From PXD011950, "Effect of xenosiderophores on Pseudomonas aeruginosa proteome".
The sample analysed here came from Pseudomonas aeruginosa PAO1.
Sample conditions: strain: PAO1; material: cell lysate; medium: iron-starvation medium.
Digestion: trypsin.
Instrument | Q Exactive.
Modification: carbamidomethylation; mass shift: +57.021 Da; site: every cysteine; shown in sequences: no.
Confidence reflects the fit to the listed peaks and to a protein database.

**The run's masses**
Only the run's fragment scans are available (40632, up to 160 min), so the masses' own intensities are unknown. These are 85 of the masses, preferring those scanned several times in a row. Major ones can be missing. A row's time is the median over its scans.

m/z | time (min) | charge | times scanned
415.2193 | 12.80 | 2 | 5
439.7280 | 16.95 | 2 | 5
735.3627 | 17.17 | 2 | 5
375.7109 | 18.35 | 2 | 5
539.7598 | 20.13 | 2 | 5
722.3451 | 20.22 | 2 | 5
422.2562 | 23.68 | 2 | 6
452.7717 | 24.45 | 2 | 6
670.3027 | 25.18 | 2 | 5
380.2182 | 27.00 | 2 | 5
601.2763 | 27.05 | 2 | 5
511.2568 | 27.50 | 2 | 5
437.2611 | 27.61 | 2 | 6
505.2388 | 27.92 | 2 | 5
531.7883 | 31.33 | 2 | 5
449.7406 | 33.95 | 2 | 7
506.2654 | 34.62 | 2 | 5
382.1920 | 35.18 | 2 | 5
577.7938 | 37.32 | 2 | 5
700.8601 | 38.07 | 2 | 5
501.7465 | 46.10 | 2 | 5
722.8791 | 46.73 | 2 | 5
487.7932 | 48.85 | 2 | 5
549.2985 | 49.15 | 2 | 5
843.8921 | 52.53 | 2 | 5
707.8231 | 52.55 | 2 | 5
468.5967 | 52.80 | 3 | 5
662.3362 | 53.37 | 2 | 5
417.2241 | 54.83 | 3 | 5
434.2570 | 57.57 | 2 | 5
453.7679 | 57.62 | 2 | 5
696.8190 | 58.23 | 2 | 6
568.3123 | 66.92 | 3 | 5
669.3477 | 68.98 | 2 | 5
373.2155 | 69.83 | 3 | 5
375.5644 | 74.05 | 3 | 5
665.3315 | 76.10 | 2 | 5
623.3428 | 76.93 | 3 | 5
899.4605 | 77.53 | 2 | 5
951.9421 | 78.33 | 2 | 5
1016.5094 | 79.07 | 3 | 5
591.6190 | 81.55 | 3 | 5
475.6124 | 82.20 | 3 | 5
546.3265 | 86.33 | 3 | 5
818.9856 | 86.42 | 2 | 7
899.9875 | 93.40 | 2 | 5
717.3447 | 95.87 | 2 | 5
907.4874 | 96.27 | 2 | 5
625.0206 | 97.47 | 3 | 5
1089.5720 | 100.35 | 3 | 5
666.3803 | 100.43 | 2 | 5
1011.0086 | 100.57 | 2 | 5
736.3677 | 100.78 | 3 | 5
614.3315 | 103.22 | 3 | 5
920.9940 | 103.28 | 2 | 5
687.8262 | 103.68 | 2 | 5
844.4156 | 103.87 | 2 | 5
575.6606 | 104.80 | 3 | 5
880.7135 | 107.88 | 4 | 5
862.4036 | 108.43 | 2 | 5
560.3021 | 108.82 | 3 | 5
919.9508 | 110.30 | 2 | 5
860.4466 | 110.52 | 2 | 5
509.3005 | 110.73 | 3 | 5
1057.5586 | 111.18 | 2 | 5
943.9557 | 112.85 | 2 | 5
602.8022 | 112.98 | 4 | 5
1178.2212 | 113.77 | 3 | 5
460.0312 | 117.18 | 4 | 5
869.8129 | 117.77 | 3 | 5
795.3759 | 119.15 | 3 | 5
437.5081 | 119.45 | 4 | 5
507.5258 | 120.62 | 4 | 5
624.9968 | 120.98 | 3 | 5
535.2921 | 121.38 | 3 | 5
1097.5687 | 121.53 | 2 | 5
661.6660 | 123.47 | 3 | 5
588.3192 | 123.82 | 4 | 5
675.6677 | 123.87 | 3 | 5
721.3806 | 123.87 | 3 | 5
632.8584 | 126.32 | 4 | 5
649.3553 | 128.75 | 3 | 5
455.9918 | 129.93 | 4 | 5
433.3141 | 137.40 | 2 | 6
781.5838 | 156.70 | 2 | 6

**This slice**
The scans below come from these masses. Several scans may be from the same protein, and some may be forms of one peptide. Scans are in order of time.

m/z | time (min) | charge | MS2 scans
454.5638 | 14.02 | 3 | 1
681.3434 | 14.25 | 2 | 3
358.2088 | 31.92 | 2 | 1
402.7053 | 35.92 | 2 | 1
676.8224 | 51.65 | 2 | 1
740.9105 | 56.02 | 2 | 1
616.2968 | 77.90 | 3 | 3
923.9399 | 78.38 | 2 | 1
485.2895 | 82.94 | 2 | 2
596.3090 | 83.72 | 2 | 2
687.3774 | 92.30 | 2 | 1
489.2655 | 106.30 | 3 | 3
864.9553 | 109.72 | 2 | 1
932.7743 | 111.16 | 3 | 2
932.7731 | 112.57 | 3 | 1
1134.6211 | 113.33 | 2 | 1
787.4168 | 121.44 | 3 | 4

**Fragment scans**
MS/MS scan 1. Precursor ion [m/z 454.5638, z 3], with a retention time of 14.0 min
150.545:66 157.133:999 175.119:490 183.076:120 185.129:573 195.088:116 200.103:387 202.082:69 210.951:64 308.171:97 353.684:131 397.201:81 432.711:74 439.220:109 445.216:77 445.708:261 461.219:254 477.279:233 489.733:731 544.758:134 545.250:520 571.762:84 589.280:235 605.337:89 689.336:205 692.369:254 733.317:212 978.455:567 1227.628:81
Peak assignments:
- 157.133: a2
- 175.119: y1
- 185.129: b2
- 200.103: int. AQ
- 432.711: y8²⁺
- 461.219: y9²⁺
- 477.279: y4
- 489.733: y10²⁺
- 544.758: y11-H2O²⁺
- 545.250: y11-NH3²⁺
- 589.280: y12²⁺
- 605.337: y5
- 692.369: y6
- 978.455: y10
Rank 1: ALAQGGGDSQSSKR (0.99)
From: LPS export ABC transporter permease LptG (lptG, A0ABD7K5T9)

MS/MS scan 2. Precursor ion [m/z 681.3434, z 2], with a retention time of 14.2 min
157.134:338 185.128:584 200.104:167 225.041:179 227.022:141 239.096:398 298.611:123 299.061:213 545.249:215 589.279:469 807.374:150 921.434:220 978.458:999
The same neutral mass as scan 1, at another charge and at about the same time. The peaks in common include that scan's b2, y10 and y12²⁺.
Peak assignments:
- 157.134: a2
- 185.128: b2
- 200.104: int. AQ
- 545.249: y11-NH3²⁺
- 589.279: y12²⁺
- 921.434: y9
- 978.458: y10
Rank 1: ALAQGGGDSQSSKR (0.60)
From: LPS export ABC transporter permease LptG (lptG, A0ABD7K5T9), if the peptide is right

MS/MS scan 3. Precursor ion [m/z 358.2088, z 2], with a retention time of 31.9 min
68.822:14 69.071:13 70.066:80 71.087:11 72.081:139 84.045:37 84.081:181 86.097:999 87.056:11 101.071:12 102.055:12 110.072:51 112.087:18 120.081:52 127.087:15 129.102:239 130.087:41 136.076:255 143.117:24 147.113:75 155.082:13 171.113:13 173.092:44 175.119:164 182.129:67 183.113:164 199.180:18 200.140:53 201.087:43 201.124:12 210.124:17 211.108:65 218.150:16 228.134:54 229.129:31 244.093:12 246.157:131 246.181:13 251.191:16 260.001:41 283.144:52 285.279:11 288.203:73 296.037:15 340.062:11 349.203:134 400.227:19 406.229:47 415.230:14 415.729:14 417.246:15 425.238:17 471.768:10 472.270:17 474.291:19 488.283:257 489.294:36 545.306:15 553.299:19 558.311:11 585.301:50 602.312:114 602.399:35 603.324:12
Peak assignments: no ion series assigned
Rank 1: none found

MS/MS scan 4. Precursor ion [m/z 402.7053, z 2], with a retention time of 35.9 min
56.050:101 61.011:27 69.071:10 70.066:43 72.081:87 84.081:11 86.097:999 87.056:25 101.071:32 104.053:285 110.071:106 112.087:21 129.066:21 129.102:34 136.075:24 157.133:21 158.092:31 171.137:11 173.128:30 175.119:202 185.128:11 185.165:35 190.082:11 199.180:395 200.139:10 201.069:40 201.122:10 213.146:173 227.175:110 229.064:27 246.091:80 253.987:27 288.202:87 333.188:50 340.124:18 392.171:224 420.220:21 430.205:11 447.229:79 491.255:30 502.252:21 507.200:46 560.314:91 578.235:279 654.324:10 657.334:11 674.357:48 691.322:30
Peak assignments:
- 86.097: Imm-L/I
- 112.087: Imm-R-NH3
- 157.133: int. LA-CO
- 158.092: y1-NH3
- 175.119: y1
- 185.128: int. LA
- 199.180: a2
- 227.175: b2
- 392.171: y3
- 507.200: y4
- 578.235: y5
- 691.322: y6
Rank 1: LLADGCR (0.99)
From: Fumarate hydratase class II 1 (fumC1, Q9I587)

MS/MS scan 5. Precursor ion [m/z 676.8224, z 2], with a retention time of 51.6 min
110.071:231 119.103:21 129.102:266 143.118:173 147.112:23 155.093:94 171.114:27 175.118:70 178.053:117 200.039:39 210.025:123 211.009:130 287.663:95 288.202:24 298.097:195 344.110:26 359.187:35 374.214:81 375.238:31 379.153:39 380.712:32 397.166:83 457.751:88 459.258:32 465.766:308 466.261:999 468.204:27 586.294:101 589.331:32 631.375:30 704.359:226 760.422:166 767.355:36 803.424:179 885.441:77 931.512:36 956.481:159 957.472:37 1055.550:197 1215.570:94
Peak assignments:
- 110.071: Imm-H
- 175.118: y1
- 298.097: b2
- 374.214: y3
- 379.153: b3-H2O
- 397.166: b3
- 468.204: b4
- 586.294: y5
- 767.355: b7
- 885.441: y8
- 956.481: y9
- 1055.550: y10
- 1215.570: y11
Rank 1: HCVAGLEPDAQR (0.99)
From: Fumarate hydratase class II 1 (fumC1, Q9I587)

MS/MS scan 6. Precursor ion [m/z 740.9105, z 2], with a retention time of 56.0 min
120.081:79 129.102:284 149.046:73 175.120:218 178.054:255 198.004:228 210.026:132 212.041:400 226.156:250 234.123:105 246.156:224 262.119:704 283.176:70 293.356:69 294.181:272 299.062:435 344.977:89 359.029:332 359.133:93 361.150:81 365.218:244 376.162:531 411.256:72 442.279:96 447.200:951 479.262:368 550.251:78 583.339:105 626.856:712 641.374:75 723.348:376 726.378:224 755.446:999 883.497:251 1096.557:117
Peak assignments:
- 175.120: y1
- 246.156: y2
- 283.176: int. GPK
- 583.339: y11²⁺
- 626.856: y12²⁺
- 641.374: y6-NH3
- 726.378: b7
- 755.446: y7
- 883.497: y8
Rank 1: LDSGPKQPAVIEAR (0.90)
From: ABC-type transport auxiliary lipoprotein component domain-containing protein (PA4963, Q9HUK2)

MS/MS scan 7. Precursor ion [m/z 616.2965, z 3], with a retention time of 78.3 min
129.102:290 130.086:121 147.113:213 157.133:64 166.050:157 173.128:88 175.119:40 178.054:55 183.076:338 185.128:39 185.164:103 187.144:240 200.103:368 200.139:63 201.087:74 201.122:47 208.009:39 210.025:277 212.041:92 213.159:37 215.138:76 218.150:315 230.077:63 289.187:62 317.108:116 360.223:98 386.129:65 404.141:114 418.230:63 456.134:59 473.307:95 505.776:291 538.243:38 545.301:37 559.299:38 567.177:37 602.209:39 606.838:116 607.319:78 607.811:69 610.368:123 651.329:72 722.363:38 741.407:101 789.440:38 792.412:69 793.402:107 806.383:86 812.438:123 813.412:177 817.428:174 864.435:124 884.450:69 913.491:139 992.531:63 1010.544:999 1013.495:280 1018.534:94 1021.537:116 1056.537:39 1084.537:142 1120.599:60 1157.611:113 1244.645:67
Peak assignments:
- 129.102: y1-H2O
- 130.086: y1-NH3
- 147.113: y1
- 157.133: int. IA-CO
- 183.076: b2-NH3
- 185.128: int. IA
- 200.103: b2
- 200.139: y2-H2O
- 201.122: y2-NH3
- 218.150: y2
- 230.077: int. ND
- 289.187: y3
- 317.108: int. SND
- 360.223: y4
- 404.141: int. SSND
- 473.307: y5
- 505.776: y10²⁺
- 538.243: int. PTAMH
- 610.368: y6
- 651.329: int. PTAMHI
- 741.407: y7
- 812.438: y8
- 913.491: y9
- 992.531: y10-H2O
- 1010.544: y10
- 1157.611: y11
- 1244.645: y12
Rank 1: AQSSNDSFPTAMHIAAAK (0.99)
From: Fumarate hydratase class II 1 (fumC1, Q9I587)

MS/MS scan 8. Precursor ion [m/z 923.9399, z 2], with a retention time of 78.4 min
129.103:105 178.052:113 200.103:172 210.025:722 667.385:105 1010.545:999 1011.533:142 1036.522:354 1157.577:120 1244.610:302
Peak assignments:
- 129.103: y1-H2O
- 200.103: b2
- 1010.545: y10
Rank 1: AQSSNDSFPTAMHIAAAK (0.60)
From: Fumarate hydratase class II 1 (fumC1, Q9I587), if the peptide is right

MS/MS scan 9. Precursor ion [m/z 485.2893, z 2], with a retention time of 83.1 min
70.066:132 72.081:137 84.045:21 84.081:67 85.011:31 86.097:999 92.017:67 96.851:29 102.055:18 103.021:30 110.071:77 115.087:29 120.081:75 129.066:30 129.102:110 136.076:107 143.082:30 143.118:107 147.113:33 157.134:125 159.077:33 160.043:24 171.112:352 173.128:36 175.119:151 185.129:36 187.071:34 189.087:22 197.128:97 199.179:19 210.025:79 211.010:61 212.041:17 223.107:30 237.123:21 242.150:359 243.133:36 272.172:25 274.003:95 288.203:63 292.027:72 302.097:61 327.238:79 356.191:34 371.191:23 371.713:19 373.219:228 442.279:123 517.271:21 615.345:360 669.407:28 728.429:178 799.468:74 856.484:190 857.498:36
Peak assignments:
- 70.066: Imm-P
- 84.045: Imm-E-H2O
- 86.097: Imm-L/I
- 102.055: Imm-E
- 129.066: int. GA
- 143.118: a2
- 157.134: int. AL-CO
- 171.112: b2
- 175.119: y1
- 185.129: int. AL
- 242.150: b3
- 243.133: int. LE
- 356.191: y3-NH3
- 371.191: int. GALE
- 373.219: y3
- 615.345: y5
- 728.429: y6
- 799.468: y7
- 856.484: y8
Rank 1: LGALELPTR (0.99)
From: Probable oxidoreductase (PA0840, Q9I5A0)

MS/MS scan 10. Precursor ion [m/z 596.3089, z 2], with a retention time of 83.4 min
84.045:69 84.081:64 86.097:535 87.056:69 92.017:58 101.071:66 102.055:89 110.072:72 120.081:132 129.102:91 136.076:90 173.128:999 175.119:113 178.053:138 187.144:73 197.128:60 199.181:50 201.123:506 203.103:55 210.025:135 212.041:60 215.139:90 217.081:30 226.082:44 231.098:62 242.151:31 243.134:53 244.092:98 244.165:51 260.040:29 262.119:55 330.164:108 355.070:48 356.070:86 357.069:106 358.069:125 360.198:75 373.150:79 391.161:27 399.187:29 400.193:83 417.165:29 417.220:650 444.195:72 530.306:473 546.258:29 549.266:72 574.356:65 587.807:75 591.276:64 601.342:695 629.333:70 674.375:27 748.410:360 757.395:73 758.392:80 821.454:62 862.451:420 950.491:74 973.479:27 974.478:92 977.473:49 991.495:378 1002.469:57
Peak assignments:
- 84.045: Imm-E-H2O
- 86.097: Imm-L/I
- 87.056: Imm-N
- 101.071: Imm-Q
- 102.055: Imm-E
- 120.081: Imm-F
- 173.128: a2
- 175.119: y1
- 201.123: b2
- 215.139: int. LE-CO
- 226.082: int. EN-H2O
- 242.151: int. AIG
- 243.134: int. LE
- 244.092: int. EN
- 262.119: int. NF
- 330.164: b3
- 360.198: y3
- 373.150: int. ENF-H2O
- 391.161: int. ENF
- 400.193: y4-NH3
- 417.220: y4
- 530.306: y5
- 591.276: b5
- 601.342: y6
- 748.410: y7
- 862.451: y8
- 973.479: y9-H2O
- 991.495: y9
Rank 1: SLENFAIGGQR (0.99)
From: Fumarate hydratase class II 1 (fumC1, Q9I587)

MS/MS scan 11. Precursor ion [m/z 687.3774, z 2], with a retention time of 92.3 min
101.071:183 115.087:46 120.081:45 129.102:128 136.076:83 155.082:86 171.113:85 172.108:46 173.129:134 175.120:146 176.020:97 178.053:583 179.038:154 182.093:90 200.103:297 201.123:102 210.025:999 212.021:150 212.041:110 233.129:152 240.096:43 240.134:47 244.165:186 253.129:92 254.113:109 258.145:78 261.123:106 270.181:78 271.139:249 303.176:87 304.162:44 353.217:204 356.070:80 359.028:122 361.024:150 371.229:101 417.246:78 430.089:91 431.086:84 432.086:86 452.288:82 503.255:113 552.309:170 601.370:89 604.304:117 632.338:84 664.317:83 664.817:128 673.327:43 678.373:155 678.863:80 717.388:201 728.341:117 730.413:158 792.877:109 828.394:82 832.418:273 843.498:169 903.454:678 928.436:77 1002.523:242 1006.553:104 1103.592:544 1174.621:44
Peak assignments:
- 101.071: a1
- 129.102: y1-H2O
- 136.076: Imm-Y
- 172.108: a2
- 182.093: b2-H2O
- 200.103: b2
- 201.123: y2-NH3
- 240.134: int. AAP
- 253.129: b3-H2O
- 254.113: b3-NH3
- 271.139: b3
- 417.246: y4
- 552.309: y10²⁺
- 601.370: y6
- 678.373: p-H2O²⁺
- 678.863: p-NH3²⁺
- 730.413: y7
- 843.498: y8
- 1006.553: y9
- 1103.592: y10
Rank 1: QAAPYIEALQAAK (0.98)
From: Aminopeptidase (PA4642, Q9HVF0)
Probably mixed in: LGVTVADLTAEQR (2+), giving b2 171.113, y1 175.120, b3 270.181, y2 303.176, b4 371.229, y4 503.255, y5 604.304, y6 717.388, y7 832.418, y8 903.454, y9 1002.523

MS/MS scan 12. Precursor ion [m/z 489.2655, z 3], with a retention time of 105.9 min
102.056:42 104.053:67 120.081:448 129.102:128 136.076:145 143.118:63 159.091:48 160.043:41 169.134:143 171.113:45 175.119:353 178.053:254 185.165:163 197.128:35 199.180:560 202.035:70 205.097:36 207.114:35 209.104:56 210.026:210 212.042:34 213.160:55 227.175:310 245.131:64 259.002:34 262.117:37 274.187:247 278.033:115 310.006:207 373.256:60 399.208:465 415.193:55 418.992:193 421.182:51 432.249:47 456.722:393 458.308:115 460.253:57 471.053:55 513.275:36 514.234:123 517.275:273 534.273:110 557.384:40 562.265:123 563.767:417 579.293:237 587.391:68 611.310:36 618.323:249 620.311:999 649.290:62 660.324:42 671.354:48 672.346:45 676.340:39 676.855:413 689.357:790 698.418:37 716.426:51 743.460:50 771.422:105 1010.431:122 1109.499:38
Peak assignments:
- 104.053: Imm-M
- 120.081: Imm-F
- 175.119: y1
- 185.165: int. IV-CO
- 199.180: a2
- 213.160: int. IV
- 227.175: b2
- 399.208: y6²⁺
- 456.722: y7²⁺
- 514.234: y8²⁺
- 563.767: y9²⁺
- 611.310: y10-H2O²⁺
- 620.311: y10²⁺
- 676.855: y11²⁺
- 1010.431: y8-NH3
- 1109.499: y9-NH3
Rank 1: ILIVDDFSTMRR (0.99)
From: Chemotaxis protein CheY (cheY, Q51455)

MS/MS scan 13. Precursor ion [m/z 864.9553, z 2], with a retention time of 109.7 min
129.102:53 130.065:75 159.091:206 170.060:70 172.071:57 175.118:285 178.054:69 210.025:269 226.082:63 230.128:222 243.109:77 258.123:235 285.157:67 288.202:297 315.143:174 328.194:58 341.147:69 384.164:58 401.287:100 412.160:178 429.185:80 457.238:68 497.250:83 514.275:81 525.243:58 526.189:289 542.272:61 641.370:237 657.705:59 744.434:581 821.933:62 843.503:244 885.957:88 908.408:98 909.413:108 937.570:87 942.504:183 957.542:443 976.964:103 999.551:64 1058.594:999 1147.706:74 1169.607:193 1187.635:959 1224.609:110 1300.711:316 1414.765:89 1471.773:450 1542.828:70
Peak assignments:
- 159.091: Imm-W
- 172.071: int. GN
- 175.118: y1
- 230.128: a2
- 243.109: int. AGN
- 258.123: b2
- 285.157: int. GNL
- 288.202: y2
- 315.143: b3
- 401.287: y3
- 412.160: b4-NH3
- 429.185: b4
- 457.238: int. SQQL
- 514.275: a5
- 525.243: b5-NH3
- 542.272: b5
- 744.434: y6
- 843.503: y7
- 957.542: y8
- 1058.594: y9
- 1169.607: y10-H2O
- 1187.635: y10
- 1300.711: y11
- 1414.765: y12
- 1471.773: y13
- 1542.828: y14
Rank 1: WAGNLETNVSQQLLR (0.99)
From: ABC-type transport auxiliary lipoprotein component domain-containing protein (PA4963, Q9HUK2)

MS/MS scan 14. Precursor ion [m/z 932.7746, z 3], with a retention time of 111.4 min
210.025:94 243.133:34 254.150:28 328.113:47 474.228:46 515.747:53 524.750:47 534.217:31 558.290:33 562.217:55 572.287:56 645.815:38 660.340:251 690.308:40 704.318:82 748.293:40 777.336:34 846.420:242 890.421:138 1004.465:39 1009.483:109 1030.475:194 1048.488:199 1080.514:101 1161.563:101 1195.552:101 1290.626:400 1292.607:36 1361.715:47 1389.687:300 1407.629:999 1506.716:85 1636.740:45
Peak assignments:
- 243.133: int. IE
- 328.113: int. PDD
- 474.228: b4
- 515.747: b10-H2O²⁺
- 524.750: b10²⁺
- 562.217: int. PDDAY
- 572.287: b11-H2O²⁺
- 645.815: b12²⁺
- 660.340: y6
- 690.308: b6
- 704.318: y12²⁺
- 748.293: int. PDDAYW
- 777.336: b7
- 846.420: y7
- 890.421: b8
- 1009.483: y8
- 1030.475: b10-H2O
- 1048.488: b10
- 1080.514: y9
- 1161.563: b11
- 1195.552: y10
- 1290.626: b12
- 1389.687: b13
- 1407.629: y12
- 1506.716: y13
Rank 1: SRTETDSLGTIEVPDDAYWGAQTQR (0.99)
From: Fumarate hydratase class II 1 (fumC1, Q9I587)

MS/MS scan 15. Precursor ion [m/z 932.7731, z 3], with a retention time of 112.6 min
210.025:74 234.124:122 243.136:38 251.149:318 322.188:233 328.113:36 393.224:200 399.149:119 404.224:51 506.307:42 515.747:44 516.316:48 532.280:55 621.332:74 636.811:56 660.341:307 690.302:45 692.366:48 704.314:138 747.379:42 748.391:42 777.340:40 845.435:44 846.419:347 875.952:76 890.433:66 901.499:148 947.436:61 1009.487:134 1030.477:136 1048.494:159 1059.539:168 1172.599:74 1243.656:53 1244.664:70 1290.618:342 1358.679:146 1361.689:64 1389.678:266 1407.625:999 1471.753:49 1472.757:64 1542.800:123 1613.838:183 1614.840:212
The same precursor as scan 14. Recurring here: that scan's b10, b12, b13, y6, y7, y8, y12 and y12²⁺.
Peak assignments:
- 328.113: int. PDD
- 399.149: int. PDDA
- 404.224: y3
- 515.747: b10-H2O²⁺
- 532.280: y4
- 636.811: b12-H2O²⁺
- 660.341: y6
- 690.302: b6
- 704.314: y12²⁺
- 777.340: b7
- 846.419: y7
- 890.433: b8
- 947.436: b9
- 1009.487: y8
- 1030.477: b10-H2O
- 1048.494: b10
- 1290.618: b12
- 1361.689: a13
- 1389.678: b13
- 1407.625: y12
Rank 1: SRTETDSLGTIEVPDDAYWGAQTQR (0.99)
From: Fumarate hydratase class II 1 (fumC1, Q9I587)
Probably mixed in: IHAALDALDVDDVNALAK (2+), giving b2 251.149, b3 322.188, b4 393.224, b5 506.307, y5 516.316, b6 621.332, b7 692.366, y8 845.435, y12 1243.656, y13 1358.679, y14 1471.753, y15 1542.800, y16 1613.838

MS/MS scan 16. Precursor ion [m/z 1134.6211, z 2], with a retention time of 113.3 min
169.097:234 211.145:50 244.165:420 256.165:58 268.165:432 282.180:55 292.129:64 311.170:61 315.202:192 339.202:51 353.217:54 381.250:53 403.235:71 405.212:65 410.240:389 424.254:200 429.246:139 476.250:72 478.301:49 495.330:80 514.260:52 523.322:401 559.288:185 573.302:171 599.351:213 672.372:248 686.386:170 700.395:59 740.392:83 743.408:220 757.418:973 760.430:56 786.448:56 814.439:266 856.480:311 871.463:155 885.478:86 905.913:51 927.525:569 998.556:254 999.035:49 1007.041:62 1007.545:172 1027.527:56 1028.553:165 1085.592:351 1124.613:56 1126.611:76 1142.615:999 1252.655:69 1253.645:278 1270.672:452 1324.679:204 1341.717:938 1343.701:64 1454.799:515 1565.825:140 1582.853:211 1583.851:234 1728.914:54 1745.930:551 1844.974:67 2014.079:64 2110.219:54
Peak assignments:
- 169.097: int. PA
- 211.145: int. LP
- 244.165: y2
- 256.165: b3
- 268.165: int. PAV
- 282.180: int. ALP
- 292.129: int. YQ
- 315.202: y3
- 353.217: b4
- 381.250: int. LPAV
- 405.212: int. YQL
- 424.254: b5
- 429.246: y4
- 476.250: int. YQLA
- 495.330: a6
- 523.322: b6
- 559.288: int. PAVYQ
- 599.351: y6
- 672.372: int. PAVYQL
- 686.386: b7
- 700.395: y7
- 740.392: y8-NH3
- 757.418: y8
- 786.448: a8
- 814.439: b8
- 856.480: y9
- 927.525: b9
- 998.556: b10
- 1007.041: y21²⁺
- 1085.592: y12
- 1124.613: y13-H2O
- 1126.611: b11
- 1142.615: y13
- 1252.655: y14-H2O
- 1253.645: y14-NH3
- 1270.672: y14
- 1324.679: b14-NH3
- 1341.717: b14
- 1454.799: y16
- 1565.825: y17-NH3
- 1582.853: y17
- 1583.851: y17 iso1
- 1745.930: y18
- 1844.974: y19
Rank 1: AALPAVYQLAQGGTAVGTGLNAPK (0.99)
From: Fumarate hydratase class II 1 (fumC1, Q9I587)

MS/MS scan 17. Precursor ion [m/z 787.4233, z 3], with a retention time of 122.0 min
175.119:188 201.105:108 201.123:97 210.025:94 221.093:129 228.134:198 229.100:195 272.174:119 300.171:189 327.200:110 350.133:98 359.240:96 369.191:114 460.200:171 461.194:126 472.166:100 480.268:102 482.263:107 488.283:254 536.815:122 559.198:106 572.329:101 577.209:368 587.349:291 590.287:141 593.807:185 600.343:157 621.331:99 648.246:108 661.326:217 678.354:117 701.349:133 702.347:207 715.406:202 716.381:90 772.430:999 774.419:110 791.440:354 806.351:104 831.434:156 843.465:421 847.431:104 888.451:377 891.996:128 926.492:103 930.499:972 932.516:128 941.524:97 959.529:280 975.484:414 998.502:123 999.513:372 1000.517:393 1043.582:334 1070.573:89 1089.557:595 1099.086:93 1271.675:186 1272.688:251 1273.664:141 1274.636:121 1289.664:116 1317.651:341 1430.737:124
Peak assignments:
- 175.119: y1
- 228.134: int. GGL
- 480.268: b9²⁺
- 482.263: int. PAIAE
- 536.815: b10²⁺
- 572.329: b11²⁺
- 590.287: y5
- 661.326: y6
- 678.354: b6
- 791.440: b7
- 831.434: y8
- 888.451: y9
- 941.524: b9-H2O
- 959.529: b9
- 975.484: y10
- 1272.688: b12
Rank 1: AVHEQLLPAIAELSGGLAEQSAR (0.99)
From: Fumarate hydratase class II 1 (fumC1, Q9I587)
Probably mixed in: YGEEVLRIEPMLSAGQVEALR (3+), giving b2 221.093, b3 350.133, y3 359.240, y4 488.283, y5 587.349, y6 715.406, y7 772.430, y8 843.465, b7 847.431, y9 930.499, y10 1043.582, b9 1089.557, y12 1271.675, b11 1317.651, b12 1430.737

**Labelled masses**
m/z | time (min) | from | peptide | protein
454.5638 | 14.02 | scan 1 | ALAQGGGDSQSSKR | lptG
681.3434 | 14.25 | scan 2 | ALAQGGGDSQSSKR (uncertain) | lptG, if the peptide is right
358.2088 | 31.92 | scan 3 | unassigned | -
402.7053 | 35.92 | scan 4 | LLADGCR | fumC1
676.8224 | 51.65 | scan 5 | HCVAGLEPDAQR | fumC1
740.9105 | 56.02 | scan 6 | LDSGPKQPAVIEAR | ABC-type transport auxiliary lipoprotein component domain-containing protein (Q9HUK2)
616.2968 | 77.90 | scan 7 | AQSSNDSFPTAMHIAAAK | fumC1
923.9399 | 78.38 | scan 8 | AQSSNDSFPTAMHIAAAK (uncertain) | fumC1, if the peptide is right
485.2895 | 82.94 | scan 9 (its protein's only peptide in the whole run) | LGALELPTR | Probable oxidoreductase (Q9I5A0) (rests on one peptide)
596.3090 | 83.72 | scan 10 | SLENFAIGGQR | fumC1
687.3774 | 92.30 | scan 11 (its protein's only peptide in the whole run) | QAAPYIEALQAAK | Aminopeptidase (Q9HVF0) (rests on one peptide)
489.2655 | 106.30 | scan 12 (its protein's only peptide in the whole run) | ILIVDDFSTMRR | cheY (rests on one peptide)
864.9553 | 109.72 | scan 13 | WAGNLETNVSQQLLR | ABC-type transport auxiliary lipoprotein component domain-containing protein (Q9HUK2)
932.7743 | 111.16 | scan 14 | SRTETDSLGTIEVPDDAYWGAQTQR | fumC1
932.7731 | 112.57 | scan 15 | SRTETDSLGTIEVPDDAYWGAQTQR | fumC1
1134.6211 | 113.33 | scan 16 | AALPAVYQLAQGGTAVGTGLNAPK | fumC1
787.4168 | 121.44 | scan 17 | AVHEQLLPAIAELSGGLAEQSAR | fumC1

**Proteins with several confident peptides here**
- Scans 4, 5, 7, 10, 14, 15, 16 and 17: 7 peptides of Fumarate hydratase class II 1 (fumC1, Q9I587). These scans cover residues 2-37, 135-175, 215-238, 373-379 and 384-395 of its 464 residues. Scan 8 may belong here too.
- Scans 6 and 13: 2 peptides of ABC-type transport auxiliary lipoprotein component domain-containing protein (PA4963, Q9HUK2). These scans cover residues 81-95 and 128-141 of its 236 residues.